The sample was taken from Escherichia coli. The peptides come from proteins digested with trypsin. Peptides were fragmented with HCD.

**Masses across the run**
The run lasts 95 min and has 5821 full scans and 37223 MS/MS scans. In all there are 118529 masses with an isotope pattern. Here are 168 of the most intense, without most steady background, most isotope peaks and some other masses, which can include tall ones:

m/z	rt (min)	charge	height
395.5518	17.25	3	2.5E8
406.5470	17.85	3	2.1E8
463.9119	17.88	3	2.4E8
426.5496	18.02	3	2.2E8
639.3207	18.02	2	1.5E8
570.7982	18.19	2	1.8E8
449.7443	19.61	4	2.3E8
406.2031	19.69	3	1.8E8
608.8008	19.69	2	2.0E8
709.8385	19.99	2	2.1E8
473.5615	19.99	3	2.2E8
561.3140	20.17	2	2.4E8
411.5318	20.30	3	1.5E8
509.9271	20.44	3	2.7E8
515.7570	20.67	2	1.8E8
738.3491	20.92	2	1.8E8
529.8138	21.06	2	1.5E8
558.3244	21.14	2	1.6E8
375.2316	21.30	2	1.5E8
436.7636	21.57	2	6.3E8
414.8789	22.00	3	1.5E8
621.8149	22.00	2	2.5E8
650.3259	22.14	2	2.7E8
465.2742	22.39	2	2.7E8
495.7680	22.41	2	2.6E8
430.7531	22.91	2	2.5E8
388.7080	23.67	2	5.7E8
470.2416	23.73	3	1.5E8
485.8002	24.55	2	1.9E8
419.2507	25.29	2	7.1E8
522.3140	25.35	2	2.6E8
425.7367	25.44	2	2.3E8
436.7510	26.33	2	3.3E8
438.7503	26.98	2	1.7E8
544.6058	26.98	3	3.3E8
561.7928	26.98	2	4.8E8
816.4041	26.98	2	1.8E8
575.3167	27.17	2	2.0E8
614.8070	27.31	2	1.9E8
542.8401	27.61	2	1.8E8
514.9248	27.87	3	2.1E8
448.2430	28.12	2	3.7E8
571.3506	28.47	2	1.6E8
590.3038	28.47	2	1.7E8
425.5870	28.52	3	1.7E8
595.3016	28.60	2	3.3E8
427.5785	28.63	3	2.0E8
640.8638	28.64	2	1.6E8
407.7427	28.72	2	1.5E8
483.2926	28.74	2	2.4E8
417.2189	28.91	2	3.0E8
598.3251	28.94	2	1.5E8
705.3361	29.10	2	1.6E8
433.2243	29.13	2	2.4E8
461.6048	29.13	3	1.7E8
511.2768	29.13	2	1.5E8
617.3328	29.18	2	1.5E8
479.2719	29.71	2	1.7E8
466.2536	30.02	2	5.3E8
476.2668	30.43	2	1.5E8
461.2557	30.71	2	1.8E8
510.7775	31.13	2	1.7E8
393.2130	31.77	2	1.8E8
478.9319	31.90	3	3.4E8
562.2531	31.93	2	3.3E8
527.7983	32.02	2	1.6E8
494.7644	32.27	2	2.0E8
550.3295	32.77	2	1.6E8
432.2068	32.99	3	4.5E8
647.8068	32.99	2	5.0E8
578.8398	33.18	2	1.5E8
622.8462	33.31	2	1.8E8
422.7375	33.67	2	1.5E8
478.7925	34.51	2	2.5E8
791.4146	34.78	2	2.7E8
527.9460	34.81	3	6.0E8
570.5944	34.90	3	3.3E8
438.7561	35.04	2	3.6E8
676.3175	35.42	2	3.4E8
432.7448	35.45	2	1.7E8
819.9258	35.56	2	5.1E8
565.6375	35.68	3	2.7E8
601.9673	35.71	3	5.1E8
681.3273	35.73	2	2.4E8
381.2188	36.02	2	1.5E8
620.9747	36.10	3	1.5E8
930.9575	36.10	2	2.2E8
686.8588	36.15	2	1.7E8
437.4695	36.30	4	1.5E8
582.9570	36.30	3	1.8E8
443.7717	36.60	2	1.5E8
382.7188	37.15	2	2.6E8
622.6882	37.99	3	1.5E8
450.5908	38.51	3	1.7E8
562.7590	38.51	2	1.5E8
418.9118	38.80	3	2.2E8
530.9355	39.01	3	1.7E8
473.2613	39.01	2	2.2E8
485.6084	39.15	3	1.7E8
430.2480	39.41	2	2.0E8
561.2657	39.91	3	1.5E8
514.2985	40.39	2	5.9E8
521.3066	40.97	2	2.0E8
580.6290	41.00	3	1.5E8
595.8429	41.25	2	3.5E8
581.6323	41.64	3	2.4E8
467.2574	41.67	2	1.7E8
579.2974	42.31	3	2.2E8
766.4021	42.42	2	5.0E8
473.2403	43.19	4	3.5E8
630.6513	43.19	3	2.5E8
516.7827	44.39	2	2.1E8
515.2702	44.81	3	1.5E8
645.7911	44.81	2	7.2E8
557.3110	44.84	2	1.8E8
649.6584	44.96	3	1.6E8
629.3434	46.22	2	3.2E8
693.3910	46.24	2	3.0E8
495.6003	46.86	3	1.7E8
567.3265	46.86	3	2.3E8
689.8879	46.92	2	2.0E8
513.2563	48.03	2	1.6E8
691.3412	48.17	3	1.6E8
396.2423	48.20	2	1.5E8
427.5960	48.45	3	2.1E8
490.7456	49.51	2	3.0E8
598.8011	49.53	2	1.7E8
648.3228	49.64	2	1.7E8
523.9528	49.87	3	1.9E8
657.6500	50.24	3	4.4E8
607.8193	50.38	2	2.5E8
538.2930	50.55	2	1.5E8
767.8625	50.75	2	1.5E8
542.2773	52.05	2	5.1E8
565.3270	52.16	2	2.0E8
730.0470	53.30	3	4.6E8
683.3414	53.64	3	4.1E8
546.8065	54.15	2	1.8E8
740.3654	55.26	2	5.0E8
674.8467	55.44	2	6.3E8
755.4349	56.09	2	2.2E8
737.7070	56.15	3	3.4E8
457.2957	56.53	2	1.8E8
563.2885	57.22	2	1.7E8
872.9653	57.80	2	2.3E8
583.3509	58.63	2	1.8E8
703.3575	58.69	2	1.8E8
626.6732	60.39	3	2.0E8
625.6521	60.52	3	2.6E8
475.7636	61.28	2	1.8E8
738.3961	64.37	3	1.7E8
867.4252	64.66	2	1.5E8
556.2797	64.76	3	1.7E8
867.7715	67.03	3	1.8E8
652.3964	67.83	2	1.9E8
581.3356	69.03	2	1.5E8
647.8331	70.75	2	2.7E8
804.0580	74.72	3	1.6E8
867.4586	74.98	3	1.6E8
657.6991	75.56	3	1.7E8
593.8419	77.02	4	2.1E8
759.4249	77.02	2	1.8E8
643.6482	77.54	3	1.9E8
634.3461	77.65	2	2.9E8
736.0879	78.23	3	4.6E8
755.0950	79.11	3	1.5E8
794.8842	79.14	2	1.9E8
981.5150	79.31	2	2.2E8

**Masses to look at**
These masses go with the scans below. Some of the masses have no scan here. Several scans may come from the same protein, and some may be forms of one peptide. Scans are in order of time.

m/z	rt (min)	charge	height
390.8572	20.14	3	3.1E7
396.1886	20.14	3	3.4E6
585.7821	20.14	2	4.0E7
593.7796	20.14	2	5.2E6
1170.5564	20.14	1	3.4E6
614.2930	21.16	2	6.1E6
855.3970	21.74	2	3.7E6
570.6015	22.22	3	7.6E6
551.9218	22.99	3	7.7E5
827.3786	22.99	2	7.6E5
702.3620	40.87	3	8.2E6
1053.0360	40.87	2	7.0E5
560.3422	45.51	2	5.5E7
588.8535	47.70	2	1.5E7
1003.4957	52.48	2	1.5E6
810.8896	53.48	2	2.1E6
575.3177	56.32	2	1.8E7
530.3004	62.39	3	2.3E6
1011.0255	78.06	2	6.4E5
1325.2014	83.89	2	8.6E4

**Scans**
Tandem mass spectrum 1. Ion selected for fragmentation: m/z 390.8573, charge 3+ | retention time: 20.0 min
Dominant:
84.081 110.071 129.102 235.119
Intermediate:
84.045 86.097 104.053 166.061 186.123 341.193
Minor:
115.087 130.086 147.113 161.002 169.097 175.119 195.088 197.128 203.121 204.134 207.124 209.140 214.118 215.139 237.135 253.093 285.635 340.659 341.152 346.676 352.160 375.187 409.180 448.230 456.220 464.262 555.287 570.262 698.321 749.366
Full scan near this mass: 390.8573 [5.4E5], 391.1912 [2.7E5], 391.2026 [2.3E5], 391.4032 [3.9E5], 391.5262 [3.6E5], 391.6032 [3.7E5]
What each peak is: y1 +R at 175.119 | y4 +HEE at 570.262 | y4^2 at 285.635 | y5 +Q at 698.321 | y5-18^2 at 340.659 | y5-17^2 at 341.152 | a2 at 215.139 | immonium E-18 at 84.045 | immonium L/I at 86.097 | immonium M at 104.053 | immonium H at 110.071
Candidate: ELMVQHEER
Match confidence: good, 90%
Not ruled out: none
Source protein: Cytochrome bd-I ubiquinol oxidase subunit 1 (cydA, P0ABJ9)

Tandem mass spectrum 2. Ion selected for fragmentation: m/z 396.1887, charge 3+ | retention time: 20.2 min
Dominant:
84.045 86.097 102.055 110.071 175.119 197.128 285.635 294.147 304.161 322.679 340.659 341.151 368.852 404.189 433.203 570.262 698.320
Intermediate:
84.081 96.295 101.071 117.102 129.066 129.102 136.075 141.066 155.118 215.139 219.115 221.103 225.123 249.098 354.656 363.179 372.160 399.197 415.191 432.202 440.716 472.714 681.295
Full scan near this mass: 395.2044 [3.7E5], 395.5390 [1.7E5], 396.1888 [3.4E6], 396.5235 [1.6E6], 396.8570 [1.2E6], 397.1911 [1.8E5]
Compared with scan 1, this peptide measures about 15.99 Da heavier. The peaks in common include that scan's y1, y4, y4^2 and y5.
What each peak is: y1 +R at 175.119 | y2 +E at 304.161 | y3 +E at 433.203 | y4 +H at 570.262 | y4^2 at 285.635 | y5 +Q at 698.320 | y6^2 +V at 399.197 | y7^2 +M(ox) at 472.714 | y3-18 at 415.191 | y5-17 at 681.295 | y5-18^2 at 340.659 | y5-17^2 at 341.151 | y7-64^2 at 440.716 | b2-18 at 225.123 | b3-18 at 372.160 | a1 at 102.055 | a2 at 215.139 | immonium E-18 at 84.045 | immonium L/I at 86.097 | immonium Q at 101.071 | immonium H at 110.071
Candidate: ELM(ox)VQHEER
Match confidence: firm, 99%
Not ruled out: none
Source protein: Cytochrome bd-I ubiquinol oxidase subunit 1 (cydA, P0ABJ9)

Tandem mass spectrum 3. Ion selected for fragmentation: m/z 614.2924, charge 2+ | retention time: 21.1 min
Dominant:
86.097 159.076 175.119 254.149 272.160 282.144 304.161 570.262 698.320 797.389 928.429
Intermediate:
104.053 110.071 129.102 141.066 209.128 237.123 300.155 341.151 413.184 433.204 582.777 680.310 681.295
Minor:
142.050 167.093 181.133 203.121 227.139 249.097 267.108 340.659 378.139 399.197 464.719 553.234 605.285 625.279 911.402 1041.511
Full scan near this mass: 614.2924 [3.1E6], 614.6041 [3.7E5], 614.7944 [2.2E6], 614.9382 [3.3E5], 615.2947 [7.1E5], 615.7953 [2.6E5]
Against scan 1, the neutral mass is about 57.02 Da heavier. The peaks in common include that scan's y1, y4 and y5.
What each peak is: y1 +R at 175.119 | y2 +E at 304.161 | y3 +E at 433.204 | y4 +H at 570.262 | y5 +Q at 698.320 | y6 +V at 797.389 | y6^2 at 399.197 | y7 +M at 928.429 | y7^2 at 464.719 | y8 +L at 1041.511 | b2 +(cam)-EL at 300.155 | y4-17 at 553.234 | y5-18 at 680.310 | y5-17 at 681.295 | y5-18^2 at 340.659 | y5-17^2 at 341.151 | y7-17 at 911.402 | b2-18 at 282.144 | b3-18 at 413.184 | a1 at 159.076 | a2 at 272.160 | precursor-18^2 at 605.285 | internal HE-18 at 249.097 | internal HE at 267.108 | immonium L/I at 86.097 | immonium M at 104.053 | immonium H at 110.071
Candidate: (cam)-ELMVQHEER
Match confidence: tentative, 60%
Not ruled out: E(cam)LMVQHEER [speculative, 25%]
The fragments leave the site open.
Source protein: Cytochrome bd-I ubiquinol oxidase subunit 1 (cydA, P0ABJ9)

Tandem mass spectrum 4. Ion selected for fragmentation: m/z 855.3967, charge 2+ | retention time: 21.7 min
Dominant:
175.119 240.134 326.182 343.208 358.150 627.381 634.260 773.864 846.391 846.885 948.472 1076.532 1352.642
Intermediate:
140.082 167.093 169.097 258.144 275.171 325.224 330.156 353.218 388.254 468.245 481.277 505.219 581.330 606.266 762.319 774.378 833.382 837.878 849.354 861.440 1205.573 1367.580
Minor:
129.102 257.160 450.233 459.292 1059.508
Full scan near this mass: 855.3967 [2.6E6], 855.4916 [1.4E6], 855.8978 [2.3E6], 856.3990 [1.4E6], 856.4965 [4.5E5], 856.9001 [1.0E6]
What each peak is: y1 +R at 175.119 | y3 +PA at 343.208 | y8 at 861.440 | y9 +S at 948.472 | y10 +Q at 1076.532 | y11 +E at 1205.573 | y12 +F at 1352.642 | y13^2 +H(cam) at 773.864 | b2 +YH(cam) at 358.150 | b3 +F at 505.219 | b4 +E at 634.260 | b5 +Q at 762.319 | b6 +S at 849.354 | b11 at 1367.580 | y3-17 at 326.182 | y10-17 at 1059.508 | a2 at 330.156 | a4 at 606.266 | precursor-18^2 at 846.391 | precursor-17^2 at 846.885 | internal PA at 169.097
Candidate: YH(cam)FEQSSTTTQPAR
Match confidence: tentative, 55%
Not ruled out: (cam)-YHFEQSSTTTQPAR [speculative, 15%]
The fragments leave the site open.
Source protein: Cytochrome bd-I ubiquinol oxidase subunit 1 (cydA, P0ABJ9), if the peptide is right

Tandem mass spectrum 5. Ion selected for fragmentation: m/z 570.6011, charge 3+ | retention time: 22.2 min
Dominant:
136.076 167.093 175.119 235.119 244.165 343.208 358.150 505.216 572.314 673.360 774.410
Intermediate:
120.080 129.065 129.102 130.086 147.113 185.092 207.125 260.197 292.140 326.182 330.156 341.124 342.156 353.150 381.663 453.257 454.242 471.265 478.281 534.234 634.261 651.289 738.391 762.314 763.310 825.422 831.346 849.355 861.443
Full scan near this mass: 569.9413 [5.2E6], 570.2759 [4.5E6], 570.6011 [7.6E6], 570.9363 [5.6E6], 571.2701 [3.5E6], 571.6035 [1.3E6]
What each peak is: y1 +R at 175.119 | y3 +PA at 343.208 | y4 +Q at 471.265 | y5 +T at 572.314 | y6 +T at 673.360 | y7 +T at 774.410 | y8 +S at 861.443 | b2 +(cam)-YH at 358.150 | b3 +F at 505.216 | b4 +E at 634.261 | b5 +Q at 762.314 | b5^2 at 381.663 | b6 +S at 849.355 | y3-17 at 326.182 | y4-18 at 453.257 | y4-17 at 454.242 | b6-18 at 831.346 | a2 at 330.156 | immonium F at 120.080 | immonium Y at 136.076
Candidate: (cam)-YHFEQSSTTTQPAR
Match confidence: tentative, 45%
Not ruled out: YH(cam)FEQSSTTTQPAR [speculative, 30%]
The fragments leave the site open.
Source protein: Cytochrome bd-I ubiquinol oxidase subunit 1 (cydA, P0ABJ9), if the peptide is right

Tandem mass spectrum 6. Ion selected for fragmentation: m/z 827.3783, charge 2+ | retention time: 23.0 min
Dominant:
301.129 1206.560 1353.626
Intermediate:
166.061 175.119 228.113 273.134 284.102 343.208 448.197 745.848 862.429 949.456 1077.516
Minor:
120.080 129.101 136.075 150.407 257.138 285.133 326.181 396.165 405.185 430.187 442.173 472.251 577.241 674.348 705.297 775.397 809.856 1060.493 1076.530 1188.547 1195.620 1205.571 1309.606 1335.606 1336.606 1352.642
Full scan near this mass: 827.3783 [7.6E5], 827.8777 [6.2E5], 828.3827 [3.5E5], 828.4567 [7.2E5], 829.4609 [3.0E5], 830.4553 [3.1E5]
What each peak is: y1 +R at 175.119 | y3 +PA at 343.208 | y4 +Q(deam) at 472.251 | y6 +TT at 674.348 | y7 +T at 775.397 | y8 +S at 862.429 | y9 +S at 949.456 | y10 +Q at 1077.516 | y11 +E at 1206.560 | y12 +F at 1353.626 | y13^2 +H at 745.848 | b2 +YH at 301.129 | b3 +F at 448.197 | b4 +E at 577.241 | b5 +Q at 705.297 | y3-17 at 326.181 | y10-17 at 1060.493 | y11-18 at 1188.547 | y12-18 at 1335.606 | y12-17 at 1336.606 | b3-18 at 430.187 | a2 at 273.134 | internal HF-28 at 257.138 | internal HF at 285.133 | immonium F at 120.080 | immonium Y at 136.075
Candidate: YHFEQSSTTTQ(deam)PAR
Match confidence: firm, 99%
Not ruled out: none
Source protein: Cytochrome bd-I ubiquinol oxidase subunit 1 (cydA, P0ABJ9)

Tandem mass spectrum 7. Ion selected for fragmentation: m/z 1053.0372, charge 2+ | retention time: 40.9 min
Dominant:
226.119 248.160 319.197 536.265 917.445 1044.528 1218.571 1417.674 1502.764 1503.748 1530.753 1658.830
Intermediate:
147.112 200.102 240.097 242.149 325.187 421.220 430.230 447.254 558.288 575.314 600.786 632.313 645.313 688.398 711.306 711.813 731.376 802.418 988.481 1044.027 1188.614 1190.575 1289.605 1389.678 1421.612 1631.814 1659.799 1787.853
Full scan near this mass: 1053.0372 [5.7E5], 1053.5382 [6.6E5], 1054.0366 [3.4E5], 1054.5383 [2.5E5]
What each peak is: y1 +K at 147.112 | y2 +T at 248.160 | y3 +A at 319.197 | y4 +Q at 447.254 | y5 +Q at 575.314 | y6 +I at 688.398 | y11 at 1188.614 | b3 +RYT at 421.220 | b5 +PN at 632.313 | b6 +V at 731.376 | b7 +A at 802.418 | b8 +D at 917.445 | b9 +A at 988.481 | b11 +TE at 1218.571 | b12 +A at 1289.605 | b12^2 at 645.313 | b13 +Q at 1417.674 | b14 +I at 1530.753 | y4-17 at 430.230 | y5-17 at 558.288 | b10-18^2 at 536.265 | b11-18^2 at 600.786 | a11 at 1190.575 | a13 at 1389.678 | a14 at 1502.764 | precursor-18^2 at 1044.027 | precursor-17^2 at 1044.528 | internal AQ at 200.102 | internal QI at 242.149
Candidate: RYTPNVADATEAQIQQATK
Match confidence: firm, 99%
Not ruled out: none
Source protein: Cytochrome bd-I ubiquinol oxidase subunit 1 (cydA, P0ABJ9)

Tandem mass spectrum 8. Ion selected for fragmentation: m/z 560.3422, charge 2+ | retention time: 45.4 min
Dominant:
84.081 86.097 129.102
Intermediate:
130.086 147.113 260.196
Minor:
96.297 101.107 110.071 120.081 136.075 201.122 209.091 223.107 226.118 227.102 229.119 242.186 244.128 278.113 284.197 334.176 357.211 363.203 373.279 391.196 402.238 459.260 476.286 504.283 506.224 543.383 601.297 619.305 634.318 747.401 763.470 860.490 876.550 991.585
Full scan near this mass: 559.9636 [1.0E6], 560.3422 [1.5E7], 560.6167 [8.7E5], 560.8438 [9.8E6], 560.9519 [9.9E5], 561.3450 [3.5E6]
What each peak is: y1 +K at 147.113 | y2 +L at 260.196 | y3 +L at 373.279 | y5 +GL at 543.383 | y7 +GY at 763.470 | y8 +L at 876.550 | y9 +D at 991.585 | b2 +KD at 244.128 | b3 +L at 357.211 | b6 +GYG at 634.318 | b7 +L at 747.401 | b8 +L at 860.490 | y1-18 at 129.102 | y1-17 at 130.086 | y2-18 at 242.186 | b2-18 at 226.118 | b2-17 at 227.102 | a1 at 101.107 | internal DL-28 at 201.122 | internal DL at 229.119 | internal GYG at 278.113 | internal GLL at 284.197 | internal LGY at 334.176 | internal LGYG at 391.196 | immonium K-17 at 84.081 | immonium L/I at 86.097 | immonium Y at 136.075
Candidate: KDLGYGLLLK
Match confidence: firm, 99%
Not ruled out: none
Source protein: Cytochrome bd-I ubiquinol oxidase subunit 1 (cydA, P0ABJ9)

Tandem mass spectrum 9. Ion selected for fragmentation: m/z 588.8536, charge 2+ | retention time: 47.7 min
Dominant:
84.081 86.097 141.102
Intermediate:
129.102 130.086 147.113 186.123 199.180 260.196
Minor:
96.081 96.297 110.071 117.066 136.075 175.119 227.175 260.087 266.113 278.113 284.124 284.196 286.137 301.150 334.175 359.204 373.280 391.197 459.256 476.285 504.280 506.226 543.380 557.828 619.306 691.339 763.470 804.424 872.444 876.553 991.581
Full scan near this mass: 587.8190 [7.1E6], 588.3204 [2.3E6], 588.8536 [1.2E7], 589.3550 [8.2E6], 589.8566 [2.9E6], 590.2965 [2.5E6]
Compared with scan 8, the neutral mass is about 57.02 Da heavier. Shared peaks include scan 8's y1, y2, y3, y5, y7, y8 and y9. Shifted by that mass: that scan's b2 to 301.150, b6 to 691.339, b7 to 804.424.
What each peak is: y1 +K at 147.113 | y2 +L at 260.196 | y3 +L at 373.280 | y5 +GL at 543.380 | y7 +GY at 763.470 | y8 +L at 876.553 | y9 +D at 991.581 | b1 +(cam)-K at 186.123 | b2 +D at 301.150 | b6 at 691.339 | b7 +L at 804.424 | b8^2 +L at 459.256 | y1-18 at 129.102 | y1-17 at 130.086 | b2-17 at 284.124 | internal LL-28 at 199.180 | internal LL at 227.175 | internal GYG at 278.113 | internal GLL at 284.196 | internal DLG at 286.137 | internal LGY at 334.175 | internal LGYG at 391.197 | immonium K-17 at 84.081 | immonium L/I at 86.097 | immonium Y at 136.075
Candidate: (cam)-KDLGYGLLLK
Match confidence: fair, 65%
Not ruled out: K(cam)DLGYGLLLK [speculative, 20%]
The fragments leave the site open.
Source protein: Cytochrome bd-I ubiquinol oxidase subunit 1 (cydA, P0ABJ9)

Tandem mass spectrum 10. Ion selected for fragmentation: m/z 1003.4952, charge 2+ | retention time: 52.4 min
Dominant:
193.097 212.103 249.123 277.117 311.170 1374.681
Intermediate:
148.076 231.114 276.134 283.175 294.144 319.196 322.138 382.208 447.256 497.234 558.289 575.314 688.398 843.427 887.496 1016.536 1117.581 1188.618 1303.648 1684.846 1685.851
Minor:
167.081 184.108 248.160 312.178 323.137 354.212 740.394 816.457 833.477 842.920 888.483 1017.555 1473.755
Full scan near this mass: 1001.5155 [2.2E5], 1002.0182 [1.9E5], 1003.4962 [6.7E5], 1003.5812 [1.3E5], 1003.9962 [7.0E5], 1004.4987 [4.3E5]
Compared with scan 7, the neutral mass is about 99.08 Da lighter. The peaks in common include that scan's y2, y3, y4, y5, y6 and y11. Shifted by that mass: that scan's b3 to 322.138 (b2 here).
What each peak is: y2 +TK at 248.160 | y3 +A at 319.196 | y4 +Q at 447.256 | y5 +Q at 575.314 | y6 +I at 688.398 | y7 +Q at 816.457 | y8 +A at 887.496 | y9 +E at 1016.536 | y10 +T at 1117.581 | y11 +A at 1188.618 | y12 +D at 1303.648 | y13 +A at 1374.681 | y14 +V at 1473.755 | y16 +PN at 1684.846 | y16^2 at 842.920 | b2 +(cam)-YT at 322.138 | y5-17 at 558.289 | a1 at 193.097 | a2 at 294.144 | internal PN-28 at 184.108 | internal PN at 212.103 | internal PNV at 311.170 | internal PNVA at 382.208 | internal PNVAD at 497.234 | y16^2 isotope at 843.427 | y16 isotope at 1685.851
Candidate: (cam)-YTPNVADATEAQIQQATK
Match confidence: fair, 70%
Not ruled out: none
Source protein: Cytochrome bd-I ubiquinol oxidase subunit 1 (cydA, P0ABJ9), if the peptide is right

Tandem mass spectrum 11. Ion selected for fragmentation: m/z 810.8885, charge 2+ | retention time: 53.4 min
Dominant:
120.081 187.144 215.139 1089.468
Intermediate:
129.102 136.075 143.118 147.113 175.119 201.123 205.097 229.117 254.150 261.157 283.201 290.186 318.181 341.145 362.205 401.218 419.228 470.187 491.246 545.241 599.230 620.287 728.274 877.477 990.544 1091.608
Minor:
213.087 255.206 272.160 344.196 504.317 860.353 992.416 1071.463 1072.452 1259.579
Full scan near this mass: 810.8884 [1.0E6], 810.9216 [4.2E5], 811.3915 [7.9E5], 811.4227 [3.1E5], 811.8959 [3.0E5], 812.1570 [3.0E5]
What each peak is: y1 +K at 147.113 | y2 +N at 261.157 | y4 +ET at 491.246 | y5 +E at 620.287 | y8 +DQE at 992.416 | y9 +P at 1089.468 | y9^2 at 545.241 | b2 +TL at 215.139 | b3 +F at 362.205 | b4 +G at 419.228 | b11 at 1259.579 | y1-18 at 129.102 | y9-18 at 1071.463 | b3-18 at 344.196 | b4-18 at 401.218 | a2 at 187.144 | internal FG at 205.097 | internal PD at 213.087 | internal LFG at 318.181 | internal PDQ at 341.145 | internal PDQE at 470.187 | internal PDQEE at 599.230 | internal PDQEEE at 728.274 | immonium F at 120.081
Candidate: TLFGIPDQEEETNK
Match confidence: firm, 99%
Not ruled out: none
Source protein: Cytochrome bd-I ubiquinol oxidase subunit 1 (cydA, P0ABJ9)

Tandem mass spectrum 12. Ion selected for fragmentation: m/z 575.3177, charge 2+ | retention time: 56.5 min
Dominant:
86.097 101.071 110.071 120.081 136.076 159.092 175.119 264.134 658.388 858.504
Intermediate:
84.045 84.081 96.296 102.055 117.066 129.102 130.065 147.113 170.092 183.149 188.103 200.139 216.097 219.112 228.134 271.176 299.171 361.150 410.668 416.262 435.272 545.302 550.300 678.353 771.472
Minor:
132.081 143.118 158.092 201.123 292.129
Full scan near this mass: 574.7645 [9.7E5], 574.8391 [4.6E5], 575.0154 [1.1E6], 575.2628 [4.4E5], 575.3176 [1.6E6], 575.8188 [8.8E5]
What each peak is: y1 +R at 175.119 | y3 +QL at 416.262 | y4 +E at 545.302 | y5 +L at 658.388 | y6 +L at 771.472 | y7 +S at 858.504 | b2 +(cam)-AY at 292.129 | y1-17 at 158.092 | y2-17 at 271.176 | b3-18 at 361.150 | a1 at 101.071 | a2 at 264.134 | internal SL at 201.123 | immonium E-18 at 84.045 | immonium L/I at 86.097 | immonium E at 102.055 | immonium Y at 136.076
Candidate: (cam)-AYSLLEQLR
Match confidence: fair, 70%
Not ruled out: none
Source protein: Cytochrome bd-I ubiquinol oxidase subunit 1 (cydA, P0ABJ9), if the peptide is right

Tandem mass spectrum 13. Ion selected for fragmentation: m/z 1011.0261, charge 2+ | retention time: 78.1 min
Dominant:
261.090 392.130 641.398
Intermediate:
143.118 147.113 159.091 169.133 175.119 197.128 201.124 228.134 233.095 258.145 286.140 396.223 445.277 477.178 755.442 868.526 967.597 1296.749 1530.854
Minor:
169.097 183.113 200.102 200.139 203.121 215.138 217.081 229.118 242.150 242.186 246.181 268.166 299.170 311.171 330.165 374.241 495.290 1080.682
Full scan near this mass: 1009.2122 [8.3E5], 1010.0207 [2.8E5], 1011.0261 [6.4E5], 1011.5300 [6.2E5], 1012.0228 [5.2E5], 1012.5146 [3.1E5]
What each peak is: y1 +K at 147.113 | y2 +V at 246.181 | y3 +Q at 374.241 | y4 +A at 445.277 | y6 +PV at 641.398 | y7 +N at 755.442 | y8 +L at 868.526 | y9 +V at 967.597 | y10 +L at 1080.682 | y12 +SE at 1296.749 | y14 +SF at 1530.854 | b2 +ME at 261.090 | b3 +M at 392.130 | a2 at 233.095 | internal PV-28 at 169.133 | internal PV at 197.128 | internal AQ at 200.102 | internal LN-28 at 200.139 | internal SE at 217.081 | internal LN at 228.134 | internal PVA at 268.166 | internal VAQ at 299.170 | internal NPV at 311.171 | internal SEL at 330.165 | internal PVAQ at 396.223 | internal PVAQV at 495.290
Candidate: MEMVSFSELVLNPVAQVK
Match confidence: firm, 99%
Not ruled out: none
Source protein: Cytochrome bd-I ubiquinol oxidase subunit 1 (cydA, P0ABJ9)

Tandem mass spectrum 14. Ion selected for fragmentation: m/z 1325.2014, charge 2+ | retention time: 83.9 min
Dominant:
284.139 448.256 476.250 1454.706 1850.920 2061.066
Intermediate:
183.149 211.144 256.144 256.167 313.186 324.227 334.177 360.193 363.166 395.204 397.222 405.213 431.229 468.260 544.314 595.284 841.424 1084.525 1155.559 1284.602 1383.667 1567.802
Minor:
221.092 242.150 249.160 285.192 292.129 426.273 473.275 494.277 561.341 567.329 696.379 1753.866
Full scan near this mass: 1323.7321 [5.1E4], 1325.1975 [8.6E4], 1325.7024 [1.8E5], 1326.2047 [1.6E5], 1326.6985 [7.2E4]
What each peak is: y3 +YGR at 395.204 | y5 +AE at 595.284 | y7 +FV at 841.424 | y9 +GW at 1084.525 | y10 +A at 1155.559 | y11 +E at 1284.602 | y12 +V at 1383.667 | y13 +A at 1454.706 | y14 +I at 1567.802 | y15 +W at 1753.866 | y16 +P at 1850.920 | y18 +PL at 2061.066 | b3 +AAL at 256.167 | b5 +YG at 476.250 | a5 at 448.256 | internal IP-28 at 183.149 | internal IP at 211.144 | internal YG at 221.092 | internal PW-28 at 256.144 | internal PW at 284.139 | internal IPL at 324.227 | internal LYG at 334.177 | internal LPW at 397.222 | internal ALYG at 405.213 | internal YGIP at 431.229 | internal PWIA at 468.260 | internal PLPW at 494.277 | internal PWIAV at 567.329
Candidate: AALYGIPLPWIAVEAGWFVAEYGR
Match confidence: firm, 99%
Not ruled out: none
Source protein: Cytochrome bd-I ubiquinol oxidase subunit 1 (cydA, P0ABJ9)

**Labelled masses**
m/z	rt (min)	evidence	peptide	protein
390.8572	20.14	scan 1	ELMVQHEER	cydA
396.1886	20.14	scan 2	ELM(ox)VQHEER	cydA
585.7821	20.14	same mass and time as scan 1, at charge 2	ELMVQHEER	cydA
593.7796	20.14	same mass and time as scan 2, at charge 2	ELM(ox)VQHEER	cydA
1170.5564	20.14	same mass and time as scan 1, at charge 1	ELMVQHEER	cydA
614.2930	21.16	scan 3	(cam)-ELMVQHEER (site uncertain)	cydA
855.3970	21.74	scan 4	YH(cam)FEQSSTTTQPAR (uncertain)	cydA, if the peptide is right
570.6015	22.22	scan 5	(cam)-YHFEQSSTTTQPAR (only a guess)	cydA, if the peptide is right
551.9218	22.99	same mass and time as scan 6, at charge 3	YHFEQSSTTTQ(deam)PAR	cydA
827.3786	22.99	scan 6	YHFEQSSTTTQ(deam)PAR	cydA
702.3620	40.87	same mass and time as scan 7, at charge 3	RYTPNVADATEAQIQQATK	cydA
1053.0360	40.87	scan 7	RYTPNVADATEAQIQQATK	cydA
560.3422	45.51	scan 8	KDLGYGLLLK	cydA
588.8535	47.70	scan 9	(cam)-KDLGYGLLLK (site uncertain)	cydA
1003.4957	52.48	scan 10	(cam)-YTPNVADATEAQIQQATK (uncertain)	cydA, if the peptide is right
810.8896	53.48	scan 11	TLFGIPDQEEETNK	cydA
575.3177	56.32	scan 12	(cam)-AYSLLEQLR (uncertain)	cydA, if the peptide is right
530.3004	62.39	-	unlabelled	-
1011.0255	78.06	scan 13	MEMVSFSELVLNPVAQVK	cydA
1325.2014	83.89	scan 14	AALYGIPLPWIAVEAGWFVAEYGR	cydA

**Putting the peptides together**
- Scans 1, 2, 3, 6, 7, 8, 9, 11, 13 and 14: 7 peptides of Cytochrome bd-I ubiquinol oxidase subunit 1 (cydA, P0ABJ9). These scans cover residues 166-183, 270-283, 309-317, 349-377, 425-448 and 509-522 of its 522 residues. Scans 4, 5, 10 and 12 may belong here too.